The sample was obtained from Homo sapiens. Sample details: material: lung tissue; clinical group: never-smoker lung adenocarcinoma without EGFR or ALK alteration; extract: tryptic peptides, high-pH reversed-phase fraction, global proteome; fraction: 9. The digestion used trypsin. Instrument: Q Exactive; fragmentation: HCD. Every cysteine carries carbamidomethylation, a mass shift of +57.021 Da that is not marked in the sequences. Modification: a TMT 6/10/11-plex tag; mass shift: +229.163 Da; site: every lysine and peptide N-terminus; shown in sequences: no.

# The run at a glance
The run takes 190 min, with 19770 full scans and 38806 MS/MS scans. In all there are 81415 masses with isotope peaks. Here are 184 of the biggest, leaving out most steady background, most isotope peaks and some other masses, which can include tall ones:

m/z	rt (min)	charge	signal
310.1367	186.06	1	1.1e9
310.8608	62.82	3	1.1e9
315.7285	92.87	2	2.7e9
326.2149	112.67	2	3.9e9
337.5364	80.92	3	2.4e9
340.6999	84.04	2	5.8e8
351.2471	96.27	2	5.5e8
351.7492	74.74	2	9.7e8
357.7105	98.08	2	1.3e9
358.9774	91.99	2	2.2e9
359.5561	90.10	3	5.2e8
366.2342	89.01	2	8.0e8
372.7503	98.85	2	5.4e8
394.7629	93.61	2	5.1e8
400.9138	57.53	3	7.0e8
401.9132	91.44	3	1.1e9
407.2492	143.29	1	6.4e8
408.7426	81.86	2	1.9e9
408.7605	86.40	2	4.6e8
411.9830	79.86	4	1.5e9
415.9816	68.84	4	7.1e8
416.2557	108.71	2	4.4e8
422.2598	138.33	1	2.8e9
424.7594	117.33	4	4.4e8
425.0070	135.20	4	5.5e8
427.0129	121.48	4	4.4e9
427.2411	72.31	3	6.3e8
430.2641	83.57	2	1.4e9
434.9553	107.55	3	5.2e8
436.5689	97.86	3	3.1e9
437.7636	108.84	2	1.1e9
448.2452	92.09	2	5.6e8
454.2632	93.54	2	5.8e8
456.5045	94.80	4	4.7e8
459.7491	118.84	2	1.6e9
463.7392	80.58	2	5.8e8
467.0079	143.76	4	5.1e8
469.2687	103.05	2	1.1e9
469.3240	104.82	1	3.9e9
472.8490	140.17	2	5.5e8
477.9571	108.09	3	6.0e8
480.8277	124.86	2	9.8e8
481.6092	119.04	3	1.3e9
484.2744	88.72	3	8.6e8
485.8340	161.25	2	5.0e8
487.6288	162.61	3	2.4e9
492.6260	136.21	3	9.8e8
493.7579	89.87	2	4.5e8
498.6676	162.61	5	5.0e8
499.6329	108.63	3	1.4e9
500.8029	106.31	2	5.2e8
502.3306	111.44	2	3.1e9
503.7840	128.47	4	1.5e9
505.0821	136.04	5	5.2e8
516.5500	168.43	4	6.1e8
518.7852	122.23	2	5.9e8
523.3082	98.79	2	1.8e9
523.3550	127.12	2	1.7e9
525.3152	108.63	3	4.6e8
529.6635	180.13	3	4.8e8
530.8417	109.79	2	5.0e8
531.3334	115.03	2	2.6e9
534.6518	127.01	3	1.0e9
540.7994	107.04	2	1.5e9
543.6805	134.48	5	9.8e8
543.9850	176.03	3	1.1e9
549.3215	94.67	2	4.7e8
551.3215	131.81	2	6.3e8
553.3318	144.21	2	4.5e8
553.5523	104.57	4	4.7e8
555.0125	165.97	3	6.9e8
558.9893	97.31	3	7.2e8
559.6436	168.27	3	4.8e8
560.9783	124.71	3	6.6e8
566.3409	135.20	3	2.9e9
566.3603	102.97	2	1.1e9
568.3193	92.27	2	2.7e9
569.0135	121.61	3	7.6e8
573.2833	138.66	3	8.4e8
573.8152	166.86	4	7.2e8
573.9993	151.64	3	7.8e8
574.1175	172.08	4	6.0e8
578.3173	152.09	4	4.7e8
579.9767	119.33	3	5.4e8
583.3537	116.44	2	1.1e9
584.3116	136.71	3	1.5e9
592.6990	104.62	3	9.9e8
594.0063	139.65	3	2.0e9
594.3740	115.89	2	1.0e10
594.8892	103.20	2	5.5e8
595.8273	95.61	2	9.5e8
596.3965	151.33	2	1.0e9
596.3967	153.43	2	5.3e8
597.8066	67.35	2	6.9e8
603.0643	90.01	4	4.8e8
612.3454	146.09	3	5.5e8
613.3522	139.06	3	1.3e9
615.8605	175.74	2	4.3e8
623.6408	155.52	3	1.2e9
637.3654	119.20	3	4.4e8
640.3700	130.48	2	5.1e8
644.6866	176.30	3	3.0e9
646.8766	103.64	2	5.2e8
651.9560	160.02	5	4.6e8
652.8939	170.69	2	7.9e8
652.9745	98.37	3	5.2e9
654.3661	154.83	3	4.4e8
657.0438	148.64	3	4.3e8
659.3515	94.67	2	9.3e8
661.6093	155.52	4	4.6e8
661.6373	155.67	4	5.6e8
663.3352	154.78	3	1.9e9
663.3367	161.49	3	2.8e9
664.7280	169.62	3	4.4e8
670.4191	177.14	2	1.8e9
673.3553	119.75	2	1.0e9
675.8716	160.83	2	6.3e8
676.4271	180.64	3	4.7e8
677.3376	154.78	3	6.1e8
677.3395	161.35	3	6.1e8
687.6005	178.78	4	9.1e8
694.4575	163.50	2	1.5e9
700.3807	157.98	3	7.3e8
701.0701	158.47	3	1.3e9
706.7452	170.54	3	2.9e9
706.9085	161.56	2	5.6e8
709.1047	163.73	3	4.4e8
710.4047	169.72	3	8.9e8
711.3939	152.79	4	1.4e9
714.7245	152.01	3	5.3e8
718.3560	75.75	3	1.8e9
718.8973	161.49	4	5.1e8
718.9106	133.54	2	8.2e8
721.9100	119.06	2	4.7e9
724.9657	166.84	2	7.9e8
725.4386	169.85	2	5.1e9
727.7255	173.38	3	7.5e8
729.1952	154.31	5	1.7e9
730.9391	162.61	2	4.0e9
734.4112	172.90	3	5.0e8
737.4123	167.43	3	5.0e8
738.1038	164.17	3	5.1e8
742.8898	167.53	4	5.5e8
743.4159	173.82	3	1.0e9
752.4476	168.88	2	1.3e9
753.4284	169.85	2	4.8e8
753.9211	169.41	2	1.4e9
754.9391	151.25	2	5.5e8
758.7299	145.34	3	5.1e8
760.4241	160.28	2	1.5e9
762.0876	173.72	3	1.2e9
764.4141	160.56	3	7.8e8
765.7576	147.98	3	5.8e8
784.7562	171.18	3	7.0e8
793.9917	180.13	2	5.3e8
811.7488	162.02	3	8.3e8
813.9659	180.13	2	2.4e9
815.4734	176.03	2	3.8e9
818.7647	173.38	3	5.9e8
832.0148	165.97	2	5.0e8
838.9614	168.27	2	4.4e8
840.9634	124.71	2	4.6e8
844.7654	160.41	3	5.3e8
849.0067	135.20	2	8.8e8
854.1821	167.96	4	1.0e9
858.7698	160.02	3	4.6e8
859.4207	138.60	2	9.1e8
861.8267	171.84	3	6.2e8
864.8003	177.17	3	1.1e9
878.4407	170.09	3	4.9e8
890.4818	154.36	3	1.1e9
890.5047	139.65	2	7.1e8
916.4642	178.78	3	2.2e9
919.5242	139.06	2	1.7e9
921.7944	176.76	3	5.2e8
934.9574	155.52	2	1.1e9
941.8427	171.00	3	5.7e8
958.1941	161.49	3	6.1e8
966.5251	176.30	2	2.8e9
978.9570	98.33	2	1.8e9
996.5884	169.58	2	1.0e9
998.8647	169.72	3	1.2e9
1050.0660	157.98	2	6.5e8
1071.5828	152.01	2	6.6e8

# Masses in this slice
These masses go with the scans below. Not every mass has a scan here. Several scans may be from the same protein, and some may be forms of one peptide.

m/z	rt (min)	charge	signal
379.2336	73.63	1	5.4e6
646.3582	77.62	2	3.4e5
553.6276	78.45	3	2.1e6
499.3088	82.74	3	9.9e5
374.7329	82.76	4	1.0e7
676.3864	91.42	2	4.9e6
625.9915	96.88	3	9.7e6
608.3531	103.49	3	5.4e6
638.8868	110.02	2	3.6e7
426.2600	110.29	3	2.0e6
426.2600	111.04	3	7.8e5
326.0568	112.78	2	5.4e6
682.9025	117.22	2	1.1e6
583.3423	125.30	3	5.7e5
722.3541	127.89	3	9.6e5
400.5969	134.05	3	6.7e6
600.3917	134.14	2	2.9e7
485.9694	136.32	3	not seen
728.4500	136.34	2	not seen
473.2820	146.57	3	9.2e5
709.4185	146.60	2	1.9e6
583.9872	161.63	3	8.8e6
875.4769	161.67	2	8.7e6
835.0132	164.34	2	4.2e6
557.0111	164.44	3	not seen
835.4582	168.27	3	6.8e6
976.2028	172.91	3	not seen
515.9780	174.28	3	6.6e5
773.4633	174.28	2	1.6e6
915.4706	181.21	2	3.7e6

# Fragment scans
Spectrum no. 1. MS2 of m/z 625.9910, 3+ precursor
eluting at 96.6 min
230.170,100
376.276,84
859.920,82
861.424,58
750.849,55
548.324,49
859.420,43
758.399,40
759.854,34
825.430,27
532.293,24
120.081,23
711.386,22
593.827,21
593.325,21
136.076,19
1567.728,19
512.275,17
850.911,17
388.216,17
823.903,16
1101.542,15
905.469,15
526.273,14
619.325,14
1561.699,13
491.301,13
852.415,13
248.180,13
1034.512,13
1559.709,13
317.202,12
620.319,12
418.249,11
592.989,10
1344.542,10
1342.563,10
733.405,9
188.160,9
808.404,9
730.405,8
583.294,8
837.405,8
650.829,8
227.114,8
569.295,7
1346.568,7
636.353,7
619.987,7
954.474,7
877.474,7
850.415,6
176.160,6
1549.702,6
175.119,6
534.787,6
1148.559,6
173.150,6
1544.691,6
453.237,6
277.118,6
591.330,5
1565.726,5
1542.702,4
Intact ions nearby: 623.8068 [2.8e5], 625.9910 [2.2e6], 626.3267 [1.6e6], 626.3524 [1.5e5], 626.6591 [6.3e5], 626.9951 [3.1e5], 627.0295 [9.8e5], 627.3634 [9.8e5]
Peptide call: STNSRFENYGDK, 99%
From: Heterogeneous nuclear ribonucleoprotein U-like protein 1 (HNRNPUL1, Q9BUJ2)
Labelled peaks:
  376.276 y1
  491.301 y2
  548.324 y3
  711.386 y4
  825.430 y5
  954.474 y6
  1101.542 y7
  317.202 b1
  418.249 b2
  532.293 b3
  619.325 b4
  388.216 b5(2+)
  526.273 b7(2+)
  583.294 b8(2+)
  750.849 b11(2+)
  808.404 y5-17
  758.399 b5-17
  905.469 b6-17
  453.237 b6-17(2+)
  1034.512 b7-17
  1148.559 b8-17
  591.330 a4
  619.987 p-18(3+)
  620.319 p-17(3+)
  277.118 internal FE
  120.081 Imm-F
  136.076 Imm-Y
  230.170 whole tag

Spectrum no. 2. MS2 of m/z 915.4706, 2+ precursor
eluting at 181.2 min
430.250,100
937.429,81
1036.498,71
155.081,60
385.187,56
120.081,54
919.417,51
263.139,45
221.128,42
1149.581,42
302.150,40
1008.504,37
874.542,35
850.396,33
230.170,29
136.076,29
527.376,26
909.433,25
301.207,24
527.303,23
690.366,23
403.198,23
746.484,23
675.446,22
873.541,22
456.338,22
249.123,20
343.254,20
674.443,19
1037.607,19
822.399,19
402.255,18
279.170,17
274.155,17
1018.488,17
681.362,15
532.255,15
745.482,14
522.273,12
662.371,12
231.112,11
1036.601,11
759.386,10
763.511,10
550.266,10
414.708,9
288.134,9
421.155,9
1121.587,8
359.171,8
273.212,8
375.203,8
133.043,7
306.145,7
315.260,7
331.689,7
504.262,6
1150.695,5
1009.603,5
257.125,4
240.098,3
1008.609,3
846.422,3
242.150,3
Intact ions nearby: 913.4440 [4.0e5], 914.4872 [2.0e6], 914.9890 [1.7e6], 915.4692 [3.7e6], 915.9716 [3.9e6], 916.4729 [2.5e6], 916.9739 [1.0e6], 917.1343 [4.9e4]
Peptide call: AEPYCSVLPGFTFI, 99%
From: Heterogeneous nuclear ribonucleoprotein U-like protein 1 (HNRNPUL1, Q9BUJ2)
Labelled peaks:
  279.170 y2
  681.362 y6
  301.207 b1
  430.250 b2
  527.303 b3
  690.366 b4
  850.396 b5
  937.429 b6
  1036.498 b7
  1149.581 b8
  919.417 b6-18
  1018.488 b7-18
  273.212 a1
  402.255 a2
  662.371 a4
  822.399 a5
  909.433 a6
  1008.504 a7
  1121.587 a8
  155.081 internal PG
  221.128 internal FT-28
  231.112 internal FT-18
  249.123 internal FT
  288.134 internal GFT-18
  302.150 internal PGF
  306.145 internal GFT
  403.198 internal PGFT
  421.155 internal PYC
  550.266 internal PGFTF
  120.081 Imm-F
  133.043 Imm-C(cam)
  136.076 Imm-Y
  230.170 whole tag

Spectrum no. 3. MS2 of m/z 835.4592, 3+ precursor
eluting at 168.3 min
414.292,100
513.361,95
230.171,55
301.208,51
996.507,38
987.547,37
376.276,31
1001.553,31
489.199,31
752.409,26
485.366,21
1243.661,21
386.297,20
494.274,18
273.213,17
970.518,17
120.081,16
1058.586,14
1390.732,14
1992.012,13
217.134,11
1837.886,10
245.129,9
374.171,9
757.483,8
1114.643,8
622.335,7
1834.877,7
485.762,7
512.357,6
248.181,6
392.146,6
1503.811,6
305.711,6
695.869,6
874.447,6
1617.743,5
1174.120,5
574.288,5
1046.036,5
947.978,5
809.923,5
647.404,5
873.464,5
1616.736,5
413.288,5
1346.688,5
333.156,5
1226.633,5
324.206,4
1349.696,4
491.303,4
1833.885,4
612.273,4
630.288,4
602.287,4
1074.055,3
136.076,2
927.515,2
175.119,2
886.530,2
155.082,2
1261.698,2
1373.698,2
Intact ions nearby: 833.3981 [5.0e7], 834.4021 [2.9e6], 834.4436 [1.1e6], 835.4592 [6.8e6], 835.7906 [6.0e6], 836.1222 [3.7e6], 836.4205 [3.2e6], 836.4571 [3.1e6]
Peptide call: ALVPFEDLFGQAPGGERDK, 99%
From: Evolutionarily conserved signaling intermediate in Toll pathway, mitochondrial (ECSIT, Q9BQ95)
Labelled peaks:
  376.276 y1
  491.303 y2
  647.404 y3
  324.206 y3(2+)
  987.547 y7
  494.274 y7(2+)
  1058.586 y8
  1243.661 y10
  622.335 y10(2+)
  1390.732 y11
  695.869 y11(2+)
  1503.811 y12
  752.409 y12(2+)
  809.923 y13(2+)
  874.447 y14(2+)
  947.978 y15(2+)
  1992.012 y16
  996.507 y16(2+)
  1046.036 y17(2+)
  301.208 b1
  414.292 b2
  513.361 b3
  757.483 b5
  886.530 b6
  1001.553 b7
  1114.643 b8
  1261.698 b9
  873.464 y6-17
  970.518 y7-17
  485.762 y7-17(2+)
  1226.633 y10-17
  1373.698 y11-17
  273.213 a1
  386.297 a2
  485.366 a3
  155.082 internal PG
  217.134 internal PF-28
  245.129 internal PF
  333.156 internal FGQ
  374.171 internal PFE
  392.146 internal FED
  489.199 internal PFED
  602.287 internal PFEDL
  612.273 internal PGGERD
  120.081 Imm-F
  230.171 whole tag

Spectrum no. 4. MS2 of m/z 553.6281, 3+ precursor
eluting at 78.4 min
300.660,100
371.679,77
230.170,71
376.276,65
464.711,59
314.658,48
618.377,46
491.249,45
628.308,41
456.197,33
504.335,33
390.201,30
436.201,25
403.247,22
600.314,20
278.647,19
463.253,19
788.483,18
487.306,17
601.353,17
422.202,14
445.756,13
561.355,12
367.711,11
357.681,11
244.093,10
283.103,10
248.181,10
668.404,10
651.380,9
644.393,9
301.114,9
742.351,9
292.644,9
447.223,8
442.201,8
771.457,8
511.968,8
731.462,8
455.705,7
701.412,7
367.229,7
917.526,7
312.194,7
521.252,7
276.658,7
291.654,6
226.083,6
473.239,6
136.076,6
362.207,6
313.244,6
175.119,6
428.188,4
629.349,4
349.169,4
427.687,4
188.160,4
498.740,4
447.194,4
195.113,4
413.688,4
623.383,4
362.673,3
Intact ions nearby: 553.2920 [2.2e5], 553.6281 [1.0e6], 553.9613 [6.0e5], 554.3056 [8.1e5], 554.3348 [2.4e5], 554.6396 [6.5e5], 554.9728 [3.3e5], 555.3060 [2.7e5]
Peptide call: CTHNEGLNQK, 99%
From: Aspartate beta-hydroxylase domain-containing protein 2 (ASPHD2, Q6ICH7)
Labelled peaks:
  376.276 y1
  504.335 y2
  618.377 y3
  731.462 y4
  788.483 y5
  917.526 y6
  390.201 b1
  491.249 b2
  628.308 b3
  314.658 b3(2+)
  742.351 b4
  371.679 b4(2+)
  436.201 b5(2+)
  464.711 b6(2+)
  521.252 b7(2+)
  487.306 y2-17
  601.353 y3-17
  771.457 y5-17
  473.239 b2-18
  362.673 b4-18(2+)
  427.687 b5-17(2+)
  455.705 b6-18(2+)
  456.197 b6-17(2+)
  362.207 a1
  463.253 a2
  600.314 a3
  226.083 internal NE-18
  244.093 internal NE
  283.103 internal NEG-18
  301.114 internal NEG
  230.170 whole tag
  428.188 b5-17(2+)+i

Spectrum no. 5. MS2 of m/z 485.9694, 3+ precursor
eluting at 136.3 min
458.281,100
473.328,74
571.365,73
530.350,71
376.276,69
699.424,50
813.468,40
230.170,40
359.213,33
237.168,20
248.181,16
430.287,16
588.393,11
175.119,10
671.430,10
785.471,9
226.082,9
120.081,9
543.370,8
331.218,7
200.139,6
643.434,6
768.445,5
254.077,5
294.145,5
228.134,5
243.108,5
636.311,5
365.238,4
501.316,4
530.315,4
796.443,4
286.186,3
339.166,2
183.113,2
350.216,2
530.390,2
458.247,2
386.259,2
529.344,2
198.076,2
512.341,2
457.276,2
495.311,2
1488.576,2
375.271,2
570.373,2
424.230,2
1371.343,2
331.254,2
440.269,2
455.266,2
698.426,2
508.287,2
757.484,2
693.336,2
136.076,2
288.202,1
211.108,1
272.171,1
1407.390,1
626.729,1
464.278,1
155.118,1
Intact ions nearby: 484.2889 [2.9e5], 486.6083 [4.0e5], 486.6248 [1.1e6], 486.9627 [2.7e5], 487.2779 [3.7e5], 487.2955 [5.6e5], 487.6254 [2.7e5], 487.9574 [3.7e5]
Peptide call: EVLQNLGPK, 99%
From: Isoform LCRMP-4 of Dihydropyrimidinase-related protein 3 (DPYSL3, Q14195-2)
Labelled peaks:
  376.276 y1
  473.328 y2
  237.168 y2(2+)
  530.350 y3
  643.434 y4
  757.484 y5
  359.213 b1
  458.281 b2
  571.365 b3
  699.424 b4
  813.468 b5
  512.341 y3-18
  440.269 b2-18
  796.443 b5-17
  331.218 a1
  430.287 a2
  543.370 a3
  671.430 a4
  785.471 a5
  200.139 internal NL-28
  228.134 internal NL
  243.108 internal QN
  230.170 whole tag

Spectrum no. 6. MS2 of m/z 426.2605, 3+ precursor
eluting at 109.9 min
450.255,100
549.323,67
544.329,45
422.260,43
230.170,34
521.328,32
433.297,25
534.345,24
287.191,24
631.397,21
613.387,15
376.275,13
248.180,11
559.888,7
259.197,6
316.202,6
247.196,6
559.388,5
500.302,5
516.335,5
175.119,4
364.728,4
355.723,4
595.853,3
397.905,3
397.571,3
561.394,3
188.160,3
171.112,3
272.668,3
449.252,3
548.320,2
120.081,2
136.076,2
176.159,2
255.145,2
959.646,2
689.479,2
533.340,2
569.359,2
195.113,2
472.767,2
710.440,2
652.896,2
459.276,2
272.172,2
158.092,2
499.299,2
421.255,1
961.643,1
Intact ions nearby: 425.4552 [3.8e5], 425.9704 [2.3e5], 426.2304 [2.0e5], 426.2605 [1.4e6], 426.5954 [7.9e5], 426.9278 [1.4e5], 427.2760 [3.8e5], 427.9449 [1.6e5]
Peptide call: GYVPPTGK, 99%
From: Galectin-4 (LGALS4, P56470)
Labelled peaks:
  376.275 y1
  433.297 y2
  534.345 y3
  631.397 y4
  316.202 y4(2+)
  364.728 y5(2+)
  287.191 b1
  450.255 b2
  549.323 b3
  516.335 y3-18
  613.387 y4-18
  710.440 y5-18
  355.723 y5-18(2+)
  259.197 a1
  422.260 a2
  521.328 a3
  195.113 internal PP
  136.076 Imm-Y
  230.170 whole tag

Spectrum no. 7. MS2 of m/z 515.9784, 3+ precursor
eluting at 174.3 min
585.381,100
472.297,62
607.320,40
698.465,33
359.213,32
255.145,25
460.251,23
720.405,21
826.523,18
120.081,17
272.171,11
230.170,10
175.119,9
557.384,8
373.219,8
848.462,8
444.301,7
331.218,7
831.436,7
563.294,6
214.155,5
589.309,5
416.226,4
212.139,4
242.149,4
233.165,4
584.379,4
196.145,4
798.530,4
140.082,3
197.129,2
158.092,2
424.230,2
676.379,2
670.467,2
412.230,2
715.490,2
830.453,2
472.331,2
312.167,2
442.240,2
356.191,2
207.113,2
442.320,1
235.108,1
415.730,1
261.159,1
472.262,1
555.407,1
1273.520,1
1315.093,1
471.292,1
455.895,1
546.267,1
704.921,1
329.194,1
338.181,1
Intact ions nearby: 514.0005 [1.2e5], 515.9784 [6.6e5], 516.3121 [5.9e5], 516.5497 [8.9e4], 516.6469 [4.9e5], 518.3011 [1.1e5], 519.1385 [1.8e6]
Peptide call: ELLIQIFSTPR, 99%
From: Ribosome biogenesis protein BRX1 homolog (BRIX1, Q8TDN6)
Labelled peaks:
  175.119 y1
  272.171 y2
  373.219 y3
  460.251 y4
  607.320 y5
  720.405 y6
  848.462 y7
  359.213 b1
  472.297 b2
  585.381 b3
  698.465 b4
  826.523 b5
  158.092 y1-17
  255.145 y2-17
  356.191 y3-17
  442.240 y4-18
  589.309 y5-18
  830.453 y7-18
  831.436 y7-17
  415.730 y7-18(2+)
  416.226 y7-17(2+)
  331.218 a1
  444.301 a2
  557.384 a3
  670.467 a4
  798.530 a5
  207.113 internal FS-28
  214.155 internal IQ-28
  233.165 internal IF-28
  235.108 internal FS
  242.149 internal IQ
  261.159 internal IF
  120.081 Imm-F
  230.170 whole tag

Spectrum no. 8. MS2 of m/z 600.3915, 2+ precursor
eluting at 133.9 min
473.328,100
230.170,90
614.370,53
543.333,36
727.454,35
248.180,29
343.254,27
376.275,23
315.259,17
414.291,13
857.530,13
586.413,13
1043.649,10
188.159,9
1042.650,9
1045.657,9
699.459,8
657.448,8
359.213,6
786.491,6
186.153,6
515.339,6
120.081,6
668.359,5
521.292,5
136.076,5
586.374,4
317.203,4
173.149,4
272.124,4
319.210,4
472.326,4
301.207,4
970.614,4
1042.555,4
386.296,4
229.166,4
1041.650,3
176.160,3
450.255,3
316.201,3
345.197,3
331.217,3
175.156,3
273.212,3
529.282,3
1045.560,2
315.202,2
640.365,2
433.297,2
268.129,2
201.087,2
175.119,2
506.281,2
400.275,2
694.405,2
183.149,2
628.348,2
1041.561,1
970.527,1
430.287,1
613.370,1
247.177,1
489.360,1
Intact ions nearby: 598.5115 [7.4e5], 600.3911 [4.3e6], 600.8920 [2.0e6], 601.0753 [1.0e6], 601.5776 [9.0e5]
Peptide call: LAEALPK, 99%
From: Transcription factor BTF3 (BTF3, P20290)
Labelled peaks:
  376.275 y1
  473.328 y2
  586.413 y3
  657.448 y4
  786.491 y5
  857.530 y6
  343.254 b1
  414.291 b2
  543.333 b3
  614.370 b4
  727.454 b5
  315.259 a1
  386.296 a2
  515.339 a3
  586.374 a4
  699.459 a5
  201.087 internal AE
  272.124 internal AEA
  230.170 whole tag

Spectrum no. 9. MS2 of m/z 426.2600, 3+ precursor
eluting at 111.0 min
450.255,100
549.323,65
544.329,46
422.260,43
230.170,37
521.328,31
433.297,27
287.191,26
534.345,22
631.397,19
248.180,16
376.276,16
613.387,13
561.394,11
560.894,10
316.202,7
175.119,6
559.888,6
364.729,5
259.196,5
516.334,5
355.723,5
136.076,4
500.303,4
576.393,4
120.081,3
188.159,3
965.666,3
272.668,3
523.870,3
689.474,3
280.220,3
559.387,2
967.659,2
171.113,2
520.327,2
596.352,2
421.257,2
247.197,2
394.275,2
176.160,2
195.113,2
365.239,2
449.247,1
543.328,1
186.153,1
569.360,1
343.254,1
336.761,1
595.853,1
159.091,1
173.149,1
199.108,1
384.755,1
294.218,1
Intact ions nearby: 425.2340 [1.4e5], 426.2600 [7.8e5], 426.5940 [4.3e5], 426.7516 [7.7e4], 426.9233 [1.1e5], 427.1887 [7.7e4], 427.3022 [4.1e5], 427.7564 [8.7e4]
Same precursor as scan 6. Recurring here: that scan's b2, b3, y1, y2, y3, y4, y4(2+) and y5(2+).
Peptide call: GYVPPTGK, 99%
From: Galectin-4 (LGALS4, P56470)
Labelled peaks:
  376.276 y1
  433.297 y2
  534.345 y3
  631.397 y4
  316.202 y4(2+)
  364.729 y5(2+)
  287.191 b1
  450.255 b2
  549.323 b3
  516.334 y3-18
  613.387 y4-18
  355.723 y5-18(2+)
  259.196 a1
  422.260 a2
  521.328 a3
  171.113 internal PT-28
  195.113 internal PP
  199.108 internal PT
  136.076 Imm-Y
  230.170 whole tag

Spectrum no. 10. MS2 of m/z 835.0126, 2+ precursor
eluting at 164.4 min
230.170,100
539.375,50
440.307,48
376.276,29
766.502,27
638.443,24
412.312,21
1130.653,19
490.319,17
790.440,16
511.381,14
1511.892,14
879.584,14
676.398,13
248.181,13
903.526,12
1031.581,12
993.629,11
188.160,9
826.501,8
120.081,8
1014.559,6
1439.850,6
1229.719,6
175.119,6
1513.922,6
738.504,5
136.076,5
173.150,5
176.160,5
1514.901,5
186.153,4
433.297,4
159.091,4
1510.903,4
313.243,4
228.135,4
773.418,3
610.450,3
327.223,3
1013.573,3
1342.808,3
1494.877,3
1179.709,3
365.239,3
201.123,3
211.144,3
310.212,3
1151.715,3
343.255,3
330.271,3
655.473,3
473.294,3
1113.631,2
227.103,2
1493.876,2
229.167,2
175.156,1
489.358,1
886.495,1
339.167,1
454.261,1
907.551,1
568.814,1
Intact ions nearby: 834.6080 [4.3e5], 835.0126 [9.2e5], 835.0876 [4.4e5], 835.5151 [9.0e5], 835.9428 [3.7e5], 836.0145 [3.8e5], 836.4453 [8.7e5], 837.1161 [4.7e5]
Peptide call: PLVVQLNWNK, 99%
From: Afadin (AFDN, P55196)
Labelled peaks:
  376.276 y1
  490.319 y2
  676.398 y3
  790.440 y4
  903.526 y5
  1031.581 y6
  1130.653 y7
  1229.719 y8
  1342.808 y9
  327.223 b1
  440.307 b2
  539.375 b3
  638.443 b4
  766.502 b5
  879.584 b6
  993.629 b7
  1179.709 b8
  473.294 y2-17
  773.418 y4-17
  886.495 y5-17
  1014.559 y6-17
  1113.631 y7-17
  412.312 a2
  511.381 a3
  610.450 a4
  738.504 a5
  1151.715 a8
  826.501 p-17(2+)
  228.135 internal VQ
  159.091 Imm-W
  230.170 whole tag

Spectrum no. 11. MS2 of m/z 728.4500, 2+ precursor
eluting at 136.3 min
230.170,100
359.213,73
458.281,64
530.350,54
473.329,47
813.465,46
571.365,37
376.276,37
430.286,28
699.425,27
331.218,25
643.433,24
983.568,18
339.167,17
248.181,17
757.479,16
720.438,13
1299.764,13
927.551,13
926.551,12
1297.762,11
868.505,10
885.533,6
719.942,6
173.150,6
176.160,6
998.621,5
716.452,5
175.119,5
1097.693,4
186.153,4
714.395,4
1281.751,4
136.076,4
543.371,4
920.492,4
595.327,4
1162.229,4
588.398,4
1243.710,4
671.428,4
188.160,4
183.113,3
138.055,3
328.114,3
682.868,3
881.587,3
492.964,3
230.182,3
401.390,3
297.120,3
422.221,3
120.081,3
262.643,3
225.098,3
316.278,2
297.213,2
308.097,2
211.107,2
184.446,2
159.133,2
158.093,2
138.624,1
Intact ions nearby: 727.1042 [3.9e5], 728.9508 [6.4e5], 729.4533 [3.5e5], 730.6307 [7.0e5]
The same neutral mass as scan 5, at another charge and at about the same time. Shared peaks include that scan's b3, b4, b5, y1, y2, y3, y4 and y5.
Peptide call: EVLQNLGPK, 99%
From: Isoform LCRMP-4 of Dihydropyrimidinase-related protein 3 (DPYSL3, Q14195-2)
Labelled peaks:
  376.276 y1
  473.329 y2
  530.350 y3
  643.433 y4
  757.479 y5
  885.533 y6
  998.621 y7
  1097.693 y8
  359.213 b1
  458.281 b2
  571.365 b3
  699.425 b4
  813.465 b5
  926.551 b6
  983.568 b7
  868.505 y6-17
  331.218 a1
  430.286 a2
  543.371 a3
  671.428 a4
  719.942 p-17(2+)
  230.170 whole tag
  927.551 b6+i

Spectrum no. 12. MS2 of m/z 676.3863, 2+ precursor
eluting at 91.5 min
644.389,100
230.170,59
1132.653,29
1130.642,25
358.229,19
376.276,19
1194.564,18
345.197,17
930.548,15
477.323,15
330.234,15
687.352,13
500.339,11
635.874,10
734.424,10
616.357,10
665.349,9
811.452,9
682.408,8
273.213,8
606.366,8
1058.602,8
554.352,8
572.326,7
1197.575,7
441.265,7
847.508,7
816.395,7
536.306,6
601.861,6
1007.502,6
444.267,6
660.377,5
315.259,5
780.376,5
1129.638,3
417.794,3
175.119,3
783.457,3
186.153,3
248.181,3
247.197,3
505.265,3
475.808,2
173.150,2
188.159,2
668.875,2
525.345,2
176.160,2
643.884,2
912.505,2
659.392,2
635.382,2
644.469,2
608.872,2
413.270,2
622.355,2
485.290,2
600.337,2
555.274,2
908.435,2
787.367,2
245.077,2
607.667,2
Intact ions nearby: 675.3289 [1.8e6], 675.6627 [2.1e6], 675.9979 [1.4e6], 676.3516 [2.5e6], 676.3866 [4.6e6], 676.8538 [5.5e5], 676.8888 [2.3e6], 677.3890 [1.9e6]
Peptide call: QM[Oxidation]IQETK, 99%
From: Laminin subunit alpha-5 (LAMA5, O15230)
Labelled peaks:
  376.276 y1
  477.323 y2
  606.366 y3
  734.424 y4
  847.508 y5
  358.229 b1
  505.265 b2
  930.548 y6-64
  441.265 b2-64
  554.352 b3-64
  600.337 b3-18
  682.408 b4-64
  811.452 b5-64
  330.234 a1
  644.389 p-64(2+)
  230.170 whole tag
Probable second peptide in the scan: DVQDECK, 2+, precursor 676.35. Ions: b2 444.267, y2 536.306, b3 572.326, y3 665.349, b4 687.352, y4 780.376, b5 816.395, y5 908.435, y6 1007.502

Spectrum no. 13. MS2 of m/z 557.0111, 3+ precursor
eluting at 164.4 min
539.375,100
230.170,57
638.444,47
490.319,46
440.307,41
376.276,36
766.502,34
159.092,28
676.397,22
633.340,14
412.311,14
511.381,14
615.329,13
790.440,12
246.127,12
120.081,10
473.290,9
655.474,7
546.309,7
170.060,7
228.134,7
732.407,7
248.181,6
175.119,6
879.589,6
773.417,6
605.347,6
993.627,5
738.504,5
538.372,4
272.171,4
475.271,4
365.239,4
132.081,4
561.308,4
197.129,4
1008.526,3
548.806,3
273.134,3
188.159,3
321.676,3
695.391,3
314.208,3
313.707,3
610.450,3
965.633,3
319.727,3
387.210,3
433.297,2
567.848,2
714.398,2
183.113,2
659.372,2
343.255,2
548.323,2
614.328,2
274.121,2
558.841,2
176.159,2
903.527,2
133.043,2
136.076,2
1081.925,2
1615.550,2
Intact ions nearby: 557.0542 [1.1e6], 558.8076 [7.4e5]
The same neutral mass as scan 10, in a different charge state and at about the same time. The peaks in common include that scan's b5, b6, b7, y1, y2, y3, y4 and y5.
Peptide call: PLVVQLNWNK, 99%
From: Afadin (AFDN, P55196)
Labelled peaks:
  376.276 y1
  490.319 y2
  676.397 y3
  790.440 y4
  903.527 y5
  440.307 b2
  539.375 b3
  638.444 b4
  766.502 b5
  879.589 b6
  993.627 b7
  473.290 y2-17
  659.372 y3-17
  773.417 y4-17
  387.210 y4-17(2+)
  412.311 a2
  511.381 a3
  610.450 a4
  738.504 a5
  965.633 a7
  228.134 internal VQ
  159.092 Imm-W
  230.170 whole tag

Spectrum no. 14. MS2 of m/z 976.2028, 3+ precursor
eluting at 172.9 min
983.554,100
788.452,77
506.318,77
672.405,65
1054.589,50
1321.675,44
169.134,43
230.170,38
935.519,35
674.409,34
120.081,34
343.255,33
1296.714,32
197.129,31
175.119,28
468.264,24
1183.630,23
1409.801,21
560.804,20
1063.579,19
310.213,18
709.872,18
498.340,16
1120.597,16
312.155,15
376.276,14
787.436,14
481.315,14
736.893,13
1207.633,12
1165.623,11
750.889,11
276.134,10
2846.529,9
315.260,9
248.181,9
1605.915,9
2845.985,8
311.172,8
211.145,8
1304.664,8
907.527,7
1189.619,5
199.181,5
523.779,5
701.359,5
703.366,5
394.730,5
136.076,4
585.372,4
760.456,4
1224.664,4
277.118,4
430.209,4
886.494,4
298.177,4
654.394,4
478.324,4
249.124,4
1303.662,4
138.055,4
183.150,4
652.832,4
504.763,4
Peptide call: LYPANFQGSNPVLLEAPVDSSPLIR, 99%
From: Transcription factor HIVEP2 (HIVEP2, P31629)
Labelled peaks:
  175.119 y1
  498.340 y4
  585.372 y5
  672.405 y6
  787.436 y7
  886.494 y8
  983.554 y9
  1054.589 y10
  1183.630 y11
  1296.714 y12
  1409.801 y13
  1605.915 y15
  343.255 b1
  506.318 b2
  674.409 b4
  788.452 b5
  935.519 b6
  1063.579 b7
  1120.597 b8
  1207.633 b9
  1321.675 b10
  481.315 y4-17
  654.394 y6-18
  1165.623 y11-18
  1189.619 b9-18
  1303.662 b10-18
  315.260 a1
  478.324 a2
  760.456 a5
  907.527 a6
  169.134 internal PV-28
  183.150 internal PL-28
  197.129 internal PV
  211.145 internal PL
  276.134 internal FQ
  298.177 internal SPL
  310.213 internal PVL
  311.172 internal NPV
  312.155 internal PVD
  430.209 internal PANF
  120.081 Imm-F
  136.076 Imm-Y
  230.170 whole tag

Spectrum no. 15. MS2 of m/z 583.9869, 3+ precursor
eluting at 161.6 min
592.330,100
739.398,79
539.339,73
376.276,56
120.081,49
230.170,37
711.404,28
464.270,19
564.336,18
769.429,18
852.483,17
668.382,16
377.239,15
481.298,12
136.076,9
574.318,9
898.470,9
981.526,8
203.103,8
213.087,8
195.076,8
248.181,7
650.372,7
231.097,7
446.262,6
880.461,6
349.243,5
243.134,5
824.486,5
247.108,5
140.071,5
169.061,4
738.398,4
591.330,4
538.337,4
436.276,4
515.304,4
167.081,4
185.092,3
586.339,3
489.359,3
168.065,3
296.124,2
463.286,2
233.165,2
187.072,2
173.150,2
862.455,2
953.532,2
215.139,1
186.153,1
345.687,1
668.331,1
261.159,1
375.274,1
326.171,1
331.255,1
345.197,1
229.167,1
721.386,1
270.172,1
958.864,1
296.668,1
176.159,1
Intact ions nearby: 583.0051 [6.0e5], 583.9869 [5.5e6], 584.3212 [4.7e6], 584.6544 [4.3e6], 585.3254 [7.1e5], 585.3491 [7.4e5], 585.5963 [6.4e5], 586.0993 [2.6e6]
Peptide call: FSQFLETEYK, 99%
From: Glycogen phosphorylase, liver form (PYGL, P06737)
Labelled peaks:
  376.276 y1
  539.339 y2
  270.172 y2(2+)
  668.382 y3
  769.429 y4
  898.470 y5
  377.239 b1
  464.270 b2
  592.330 b3
  739.398 b4
  852.483 b5
  981.526 b6
  650.372 y3-18
  880.461 y5-18
  446.262 b2-18
  574.318 b3-18
  721.386 b4-18
  349.243 a1
  436.276 a2
  564.336 a3
  711.404 a4
  824.486 a5
  953.532 a6
  203.103 internal ET-28
  213.087 internal ET-18
  215.139 internal LE-28
  231.097 internal ET
  233.165 internal FL-28
  243.134 internal LE
  261.159 internal FL
  120.081 Imm-F
  136.076 Imm-Y
  230.170 whole tag

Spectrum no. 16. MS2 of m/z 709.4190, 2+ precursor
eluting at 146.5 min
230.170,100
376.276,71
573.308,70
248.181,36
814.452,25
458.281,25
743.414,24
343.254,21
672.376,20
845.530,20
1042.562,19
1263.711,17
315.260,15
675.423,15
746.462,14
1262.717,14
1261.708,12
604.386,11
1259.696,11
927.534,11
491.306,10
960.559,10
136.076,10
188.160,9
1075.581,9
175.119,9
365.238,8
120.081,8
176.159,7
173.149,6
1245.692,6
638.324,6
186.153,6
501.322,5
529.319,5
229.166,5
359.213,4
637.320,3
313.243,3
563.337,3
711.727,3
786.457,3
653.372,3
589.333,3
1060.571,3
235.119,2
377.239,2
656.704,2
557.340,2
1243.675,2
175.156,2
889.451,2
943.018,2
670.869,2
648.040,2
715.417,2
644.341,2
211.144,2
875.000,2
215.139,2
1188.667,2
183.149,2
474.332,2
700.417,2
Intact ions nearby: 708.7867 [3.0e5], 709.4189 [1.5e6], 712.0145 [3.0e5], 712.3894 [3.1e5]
Peptide call: IDDVAALDK, 99%
From: Glycogen phosphorylase, liver form (PYGL, P06737)
Labelled peaks:
  376.276 y1
  491.306 y2
  604.386 y3
  675.423 y4
  746.462 y5
  845.530 y6
  960.559 y7
  1075.581 y8
  343.254 b1
  458.281 b2
  573.308 b3
  672.376 b4
  743.414 b5
  814.452 b6
  927.534 b7
  1042.562 b8
  315.260 a1
  715.417 a5
  786.457 a6
  700.417 p-18(2+)
  230.170 whole tag

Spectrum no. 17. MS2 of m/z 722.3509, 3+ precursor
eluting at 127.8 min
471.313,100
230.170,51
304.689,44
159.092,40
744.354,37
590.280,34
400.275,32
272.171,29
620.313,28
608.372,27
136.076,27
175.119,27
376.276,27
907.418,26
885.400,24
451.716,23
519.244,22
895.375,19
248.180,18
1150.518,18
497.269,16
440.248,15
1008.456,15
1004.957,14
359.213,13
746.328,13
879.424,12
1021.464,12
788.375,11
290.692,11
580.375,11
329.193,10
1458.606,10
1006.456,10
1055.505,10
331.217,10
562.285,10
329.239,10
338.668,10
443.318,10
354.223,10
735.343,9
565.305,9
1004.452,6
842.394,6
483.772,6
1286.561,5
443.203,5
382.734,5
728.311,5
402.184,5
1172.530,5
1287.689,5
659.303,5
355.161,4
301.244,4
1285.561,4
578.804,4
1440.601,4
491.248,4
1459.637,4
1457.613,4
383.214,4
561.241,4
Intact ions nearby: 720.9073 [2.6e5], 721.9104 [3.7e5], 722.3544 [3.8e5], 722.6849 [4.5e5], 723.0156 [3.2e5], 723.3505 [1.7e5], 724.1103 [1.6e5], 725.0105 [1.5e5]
Peptide call: ECAPGYWGLPEQGCRR, 90%
From: Laminin subunit alpha-5 (LAMA5, O15230)
Labelled peaks:
  175.119 y1
  331.217 y2
  491.248 y3
  338.668 y5(2+)
  451.716 y7(2+)
  788.375 y13(2+)
  359.213 b1
  519.244 b2
  590.280 b3
  744.354 b5
  907.418 b6
  1150.518 b8
  659.303 y5-17
  885.400 y7-17
  443.203 y7-17(2+)
  1055.505 y9-17
  562.285 a3
  879.424 a6
  355.161 internal PEQ
  561.241 internal PGYWG
  728.311 internal PEQGCR
  136.076 Imm-Y
  159.092 Imm-W
  230.170 whole tag

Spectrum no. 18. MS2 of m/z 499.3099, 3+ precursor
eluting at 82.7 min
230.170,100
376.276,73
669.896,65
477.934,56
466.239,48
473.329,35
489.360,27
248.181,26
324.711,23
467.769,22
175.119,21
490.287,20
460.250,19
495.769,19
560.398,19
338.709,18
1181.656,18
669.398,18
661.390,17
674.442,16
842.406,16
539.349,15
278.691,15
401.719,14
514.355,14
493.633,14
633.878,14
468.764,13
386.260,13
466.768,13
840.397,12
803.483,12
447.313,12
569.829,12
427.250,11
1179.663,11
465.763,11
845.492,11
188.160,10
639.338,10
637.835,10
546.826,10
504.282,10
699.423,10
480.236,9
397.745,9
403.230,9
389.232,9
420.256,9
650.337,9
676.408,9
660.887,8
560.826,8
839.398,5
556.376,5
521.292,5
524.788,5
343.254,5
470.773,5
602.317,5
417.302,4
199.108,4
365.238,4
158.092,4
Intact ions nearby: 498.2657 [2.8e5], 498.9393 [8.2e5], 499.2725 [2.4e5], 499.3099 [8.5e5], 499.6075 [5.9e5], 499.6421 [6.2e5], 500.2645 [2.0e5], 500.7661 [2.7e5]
Peptide call: LGRHENAIK, 99%
From: Calpain-1 catalytic subunit (CAPN1, P07384)
Labelled peaks:
  376.276 y1
  489.360 y2
  560.398 y3
  674.442 y4
  803.483 y5
  470.773 y6(2+)
  343.254 b1
  556.376 b3
  278.691 b3(2+)
  468.764 b6(2+)
  504.282 b7(2+)
  560.826 b8(2+)
  539.349 b3-17
  676.408 b4-17
  338.709 b4-17(2+)
  403.230 b5-17(2+)
  460.250 b6-17(2+)
  495.769 b7-17(2+)
  493.633 p-17(3+)
  230.170 whole tag

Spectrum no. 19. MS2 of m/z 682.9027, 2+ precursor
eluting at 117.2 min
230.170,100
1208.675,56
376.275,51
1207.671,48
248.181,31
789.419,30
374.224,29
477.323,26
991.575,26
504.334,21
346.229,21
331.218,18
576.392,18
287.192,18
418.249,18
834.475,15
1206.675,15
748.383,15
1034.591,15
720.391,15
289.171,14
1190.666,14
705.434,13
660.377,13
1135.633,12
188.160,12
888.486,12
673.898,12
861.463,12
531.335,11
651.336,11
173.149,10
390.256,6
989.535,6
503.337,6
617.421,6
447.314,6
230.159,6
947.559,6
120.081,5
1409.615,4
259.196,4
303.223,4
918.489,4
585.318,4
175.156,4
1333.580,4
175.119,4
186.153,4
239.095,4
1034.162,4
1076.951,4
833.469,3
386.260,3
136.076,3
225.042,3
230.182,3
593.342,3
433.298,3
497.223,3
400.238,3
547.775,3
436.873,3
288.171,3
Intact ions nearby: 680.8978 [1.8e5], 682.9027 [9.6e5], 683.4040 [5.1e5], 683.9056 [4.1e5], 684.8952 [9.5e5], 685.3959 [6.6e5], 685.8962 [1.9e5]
Peptide call: GSPGGYLGAK, 99%
From: Glycylpeptide N-tetradecanoyltransferase 2 (NMT2, O60551)
Labelled peaks:
  376.275 y1
  447.314 y2
  504.334 y3
  617.421 y4
  991.575 y8
  287.192 b1
  374.224 b2
  585.318 b5
  748.383 b6
  861.463 b7
  918.489 b8
  989.535 b9
  259.196 a1
  346.229 a2
  720.391 a6
  833.469 a7
  673.898 p-18(2+)
  136.076 Imm-Y
  230.170 whole tag

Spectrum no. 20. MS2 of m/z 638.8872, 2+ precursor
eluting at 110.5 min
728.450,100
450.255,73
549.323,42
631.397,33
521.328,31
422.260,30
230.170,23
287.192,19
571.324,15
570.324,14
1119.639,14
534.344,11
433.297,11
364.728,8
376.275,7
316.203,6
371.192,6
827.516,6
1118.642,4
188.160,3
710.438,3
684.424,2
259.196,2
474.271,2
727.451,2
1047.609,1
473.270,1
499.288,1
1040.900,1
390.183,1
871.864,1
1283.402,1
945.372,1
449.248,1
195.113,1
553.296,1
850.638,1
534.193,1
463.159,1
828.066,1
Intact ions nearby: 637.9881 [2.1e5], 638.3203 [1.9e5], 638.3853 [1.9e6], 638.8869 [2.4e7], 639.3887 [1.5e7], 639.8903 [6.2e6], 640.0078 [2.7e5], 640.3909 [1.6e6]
The same neutral mass as scan 6, in a different charge state. Shared peaks include scan 6's b2, b3, y1, y2, y3, y4, y4(2+) and y5(2+).
Peptide call: GYVPPTGK, 99%
From: Galectin-4 (LGALS4, P56470)
Labelled peaks:
  376.275 y1
  433.297 y2
  534.344 y3
  631.397 y4
  316.203 y4(2+)
  728.450 y5
  364.728 y5(2+)
  827.516 y6
  287.192 b1
  450.255 b2
  549.323 b3
  710.438 y5-18
  259.196 a1
  422.260 a2
  521.328 a3
  195.113 internal PP
  230.170 whole tag

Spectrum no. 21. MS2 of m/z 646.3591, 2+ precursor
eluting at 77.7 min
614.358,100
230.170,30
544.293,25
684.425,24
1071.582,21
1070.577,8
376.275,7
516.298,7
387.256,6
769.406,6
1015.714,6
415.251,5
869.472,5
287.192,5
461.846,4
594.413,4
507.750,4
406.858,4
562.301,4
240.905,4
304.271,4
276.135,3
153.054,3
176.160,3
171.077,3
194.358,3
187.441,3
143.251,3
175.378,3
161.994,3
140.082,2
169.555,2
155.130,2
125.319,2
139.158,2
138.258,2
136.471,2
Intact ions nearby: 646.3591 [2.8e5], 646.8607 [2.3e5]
Peptide call: GQEPQM[Oxidation]K, 75%; else something else, 25%
From: Transcription factor BTF3 (BTF3, P20290), if the peptide is right
Labelled peaks:
  376.275 y1
  287.192 b1
  415.251 b2
  544.293 b3
  769.406 b5
  684.425 y4-64
  387.256 a2
  516.298 a3
  614.358 p-64(2+)
  230.170 whole tag

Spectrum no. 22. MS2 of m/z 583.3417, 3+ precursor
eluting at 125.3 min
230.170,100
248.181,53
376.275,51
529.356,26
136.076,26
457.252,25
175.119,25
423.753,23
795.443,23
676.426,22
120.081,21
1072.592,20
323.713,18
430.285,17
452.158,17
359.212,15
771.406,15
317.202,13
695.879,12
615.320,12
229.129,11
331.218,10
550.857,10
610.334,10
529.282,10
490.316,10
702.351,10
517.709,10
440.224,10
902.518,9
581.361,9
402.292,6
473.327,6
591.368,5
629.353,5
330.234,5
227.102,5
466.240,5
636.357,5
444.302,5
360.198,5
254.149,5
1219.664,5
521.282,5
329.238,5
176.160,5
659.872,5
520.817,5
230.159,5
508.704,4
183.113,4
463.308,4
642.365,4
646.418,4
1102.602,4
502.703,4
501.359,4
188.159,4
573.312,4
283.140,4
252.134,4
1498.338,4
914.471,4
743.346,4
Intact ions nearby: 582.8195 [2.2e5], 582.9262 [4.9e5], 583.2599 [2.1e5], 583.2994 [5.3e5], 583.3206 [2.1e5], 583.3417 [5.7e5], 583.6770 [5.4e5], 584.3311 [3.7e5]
Peptide call: SLVFPEAENRK, 99%
From: Ornithine transcarbamylase, mitochondrial (OTC, P00480)
Labelled peaks:
  376.275 y1
  646.418 y3
  323.713 y3(2+)
  423.753 y5(2+)
  1072.592 y7
  1219.664 y8
  610.334 y8(2+)
  659.872 y9(2+)
  317.202 b1
  430.285 b2
  529.356 b3
  676.426 b4
  902.518 b6
  1102.602 b8
  402.292 a2
  501.359 a3
  120.081 Imm-F
  230.170 whole tag

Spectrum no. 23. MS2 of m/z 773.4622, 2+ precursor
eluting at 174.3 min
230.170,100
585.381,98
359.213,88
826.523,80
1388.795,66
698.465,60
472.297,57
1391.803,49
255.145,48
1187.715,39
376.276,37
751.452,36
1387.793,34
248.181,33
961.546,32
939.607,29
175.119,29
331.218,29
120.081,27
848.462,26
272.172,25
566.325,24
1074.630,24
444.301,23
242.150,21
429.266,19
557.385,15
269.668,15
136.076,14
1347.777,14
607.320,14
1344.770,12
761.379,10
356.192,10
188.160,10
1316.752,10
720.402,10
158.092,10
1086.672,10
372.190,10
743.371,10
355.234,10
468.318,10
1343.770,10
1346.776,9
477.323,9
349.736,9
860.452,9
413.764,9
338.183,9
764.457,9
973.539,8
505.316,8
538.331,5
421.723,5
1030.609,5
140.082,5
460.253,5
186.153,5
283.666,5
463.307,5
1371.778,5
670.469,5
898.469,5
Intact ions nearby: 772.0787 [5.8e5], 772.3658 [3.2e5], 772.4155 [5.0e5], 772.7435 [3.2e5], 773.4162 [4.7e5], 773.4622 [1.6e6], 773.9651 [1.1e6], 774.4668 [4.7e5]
Same neutral mass as scan 7, at another charge and at about the same time. Recurring here: that scan's b4, b5, y1, y2, y4, y5, y6 and y7.
Peptide call: ELLIQIFSTPR, 99%
From: Ribosome biogenesis protein BRX1 homolog (BRIX1, Q8TDN6)
Labelled peaks:
  175.119 y1
  272.172 y2
  460.253 y4
  607.320 y5
  720.402 y6
  848.462 y7
  961.546 y8
  1074.630 y9
  1187.715 y10
  359.213 b1
  472.297 b2
  585.381 b3
  698.465 b4
  826.523 b5
  939.607 b6
  1086.672 b7
  158.092 y1-17
  255.145 y2-17
  356.192 y3-17
  331.218 a1
  444.301 a2
  557.385 a3
  670.469 a4
  764.457 p-18(2+)
  242.150 internal IQ
  355.234 internal LIQ
  468.318 internal LLIQ
  120.081 Imm-F
  230.170 whole tag

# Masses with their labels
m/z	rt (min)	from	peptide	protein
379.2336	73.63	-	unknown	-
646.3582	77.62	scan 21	GQEPQM[Oxidation]K (uncertain)	BTF3, if the peptide is right
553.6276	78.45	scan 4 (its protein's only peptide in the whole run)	CTHNEGLNQK	ASPHD2 (rests on one peptide)
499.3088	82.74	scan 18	LGRHENAIK	CAPN1
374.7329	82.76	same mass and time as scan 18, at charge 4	LGRHENAIK	CAPN1
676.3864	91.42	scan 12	QM[Oxidation]IQETK	LAMA5
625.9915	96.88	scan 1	STNSRFENYGDK	HNRNPUL1
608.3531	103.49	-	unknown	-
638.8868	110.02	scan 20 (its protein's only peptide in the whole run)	GYVPPTGK	LGALS4 (rests on one peptide)
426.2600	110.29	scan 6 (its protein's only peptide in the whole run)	GYVPPTGK	LGALS4 (rests on one peptide)
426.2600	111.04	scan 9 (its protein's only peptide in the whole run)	GYVPPTGK	LGALS4 (rests on one peptide)
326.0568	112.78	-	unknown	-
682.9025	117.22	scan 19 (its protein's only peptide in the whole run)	GSPGGYLGAK	NMT2 (rests on one peptide)
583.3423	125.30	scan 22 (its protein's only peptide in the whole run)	SLVFPEAENRK	OTC (rests on one peptide)
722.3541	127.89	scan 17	ECAPGYWGLPEQGCRR	LAMA5
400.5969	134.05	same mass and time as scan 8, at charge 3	LAEALPK	BTF3
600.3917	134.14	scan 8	LAEALPK	BTF3
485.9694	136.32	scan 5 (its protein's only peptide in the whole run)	EVLQNLGPK	DPYSL3 (rests on one peptide)
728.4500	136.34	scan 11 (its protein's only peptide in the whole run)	EVLQNLGPK	DPYSL3 (rests on one peptide)
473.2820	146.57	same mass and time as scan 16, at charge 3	IDDVAALDK	PYGL
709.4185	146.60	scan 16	IDDVAALDK	PYGL
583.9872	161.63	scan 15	FSQFLETEYK	PYGL
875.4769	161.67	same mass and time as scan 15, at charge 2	FSQFLETEYK	PYGL
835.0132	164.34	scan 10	PLVVQLNWNK	AFDN
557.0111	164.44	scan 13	PLVVQLNWNK	AFDN
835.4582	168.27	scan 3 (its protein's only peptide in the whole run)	ALVPFEDLFGQAPGGERDK	ECSIT (rests on one peptide)
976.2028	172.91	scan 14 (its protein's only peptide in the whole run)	LYPANFQGSNPVLLEAPVDSSPLIR	HIVEP2 (rests on one peptide)
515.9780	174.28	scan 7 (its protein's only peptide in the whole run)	ELLIQIFSTPR	BRIX1 (rests on one peptide)
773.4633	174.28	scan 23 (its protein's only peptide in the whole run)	ELLIQIFSTPR	BRIX1 (rests on one peptide)
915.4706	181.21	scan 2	AEPYCSVLPGFTFI	HNRNPUL1

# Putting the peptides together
- Scans 1 and 2: 2 peptides of Heterogeneous nuclear ribonucleoprotein U-like protein 1 (HNRNPUL1, Q9BUJ2). These scans cover residues 311-322 and 387-400 of its 856 residues.
- Scans 12 and 17: 2 peptides of Laminin subunit alpha-5 (LAMA5, O15230). These scans cover residues 2101-2116 and 2849-2855 of its 3695 residues.
- Scans 15 and 16: 2 peptides of Glycogen phosphorylase, liver form (PYGL, P06737). These scans cover residues 546-555 and 716-724 of its 847 residues.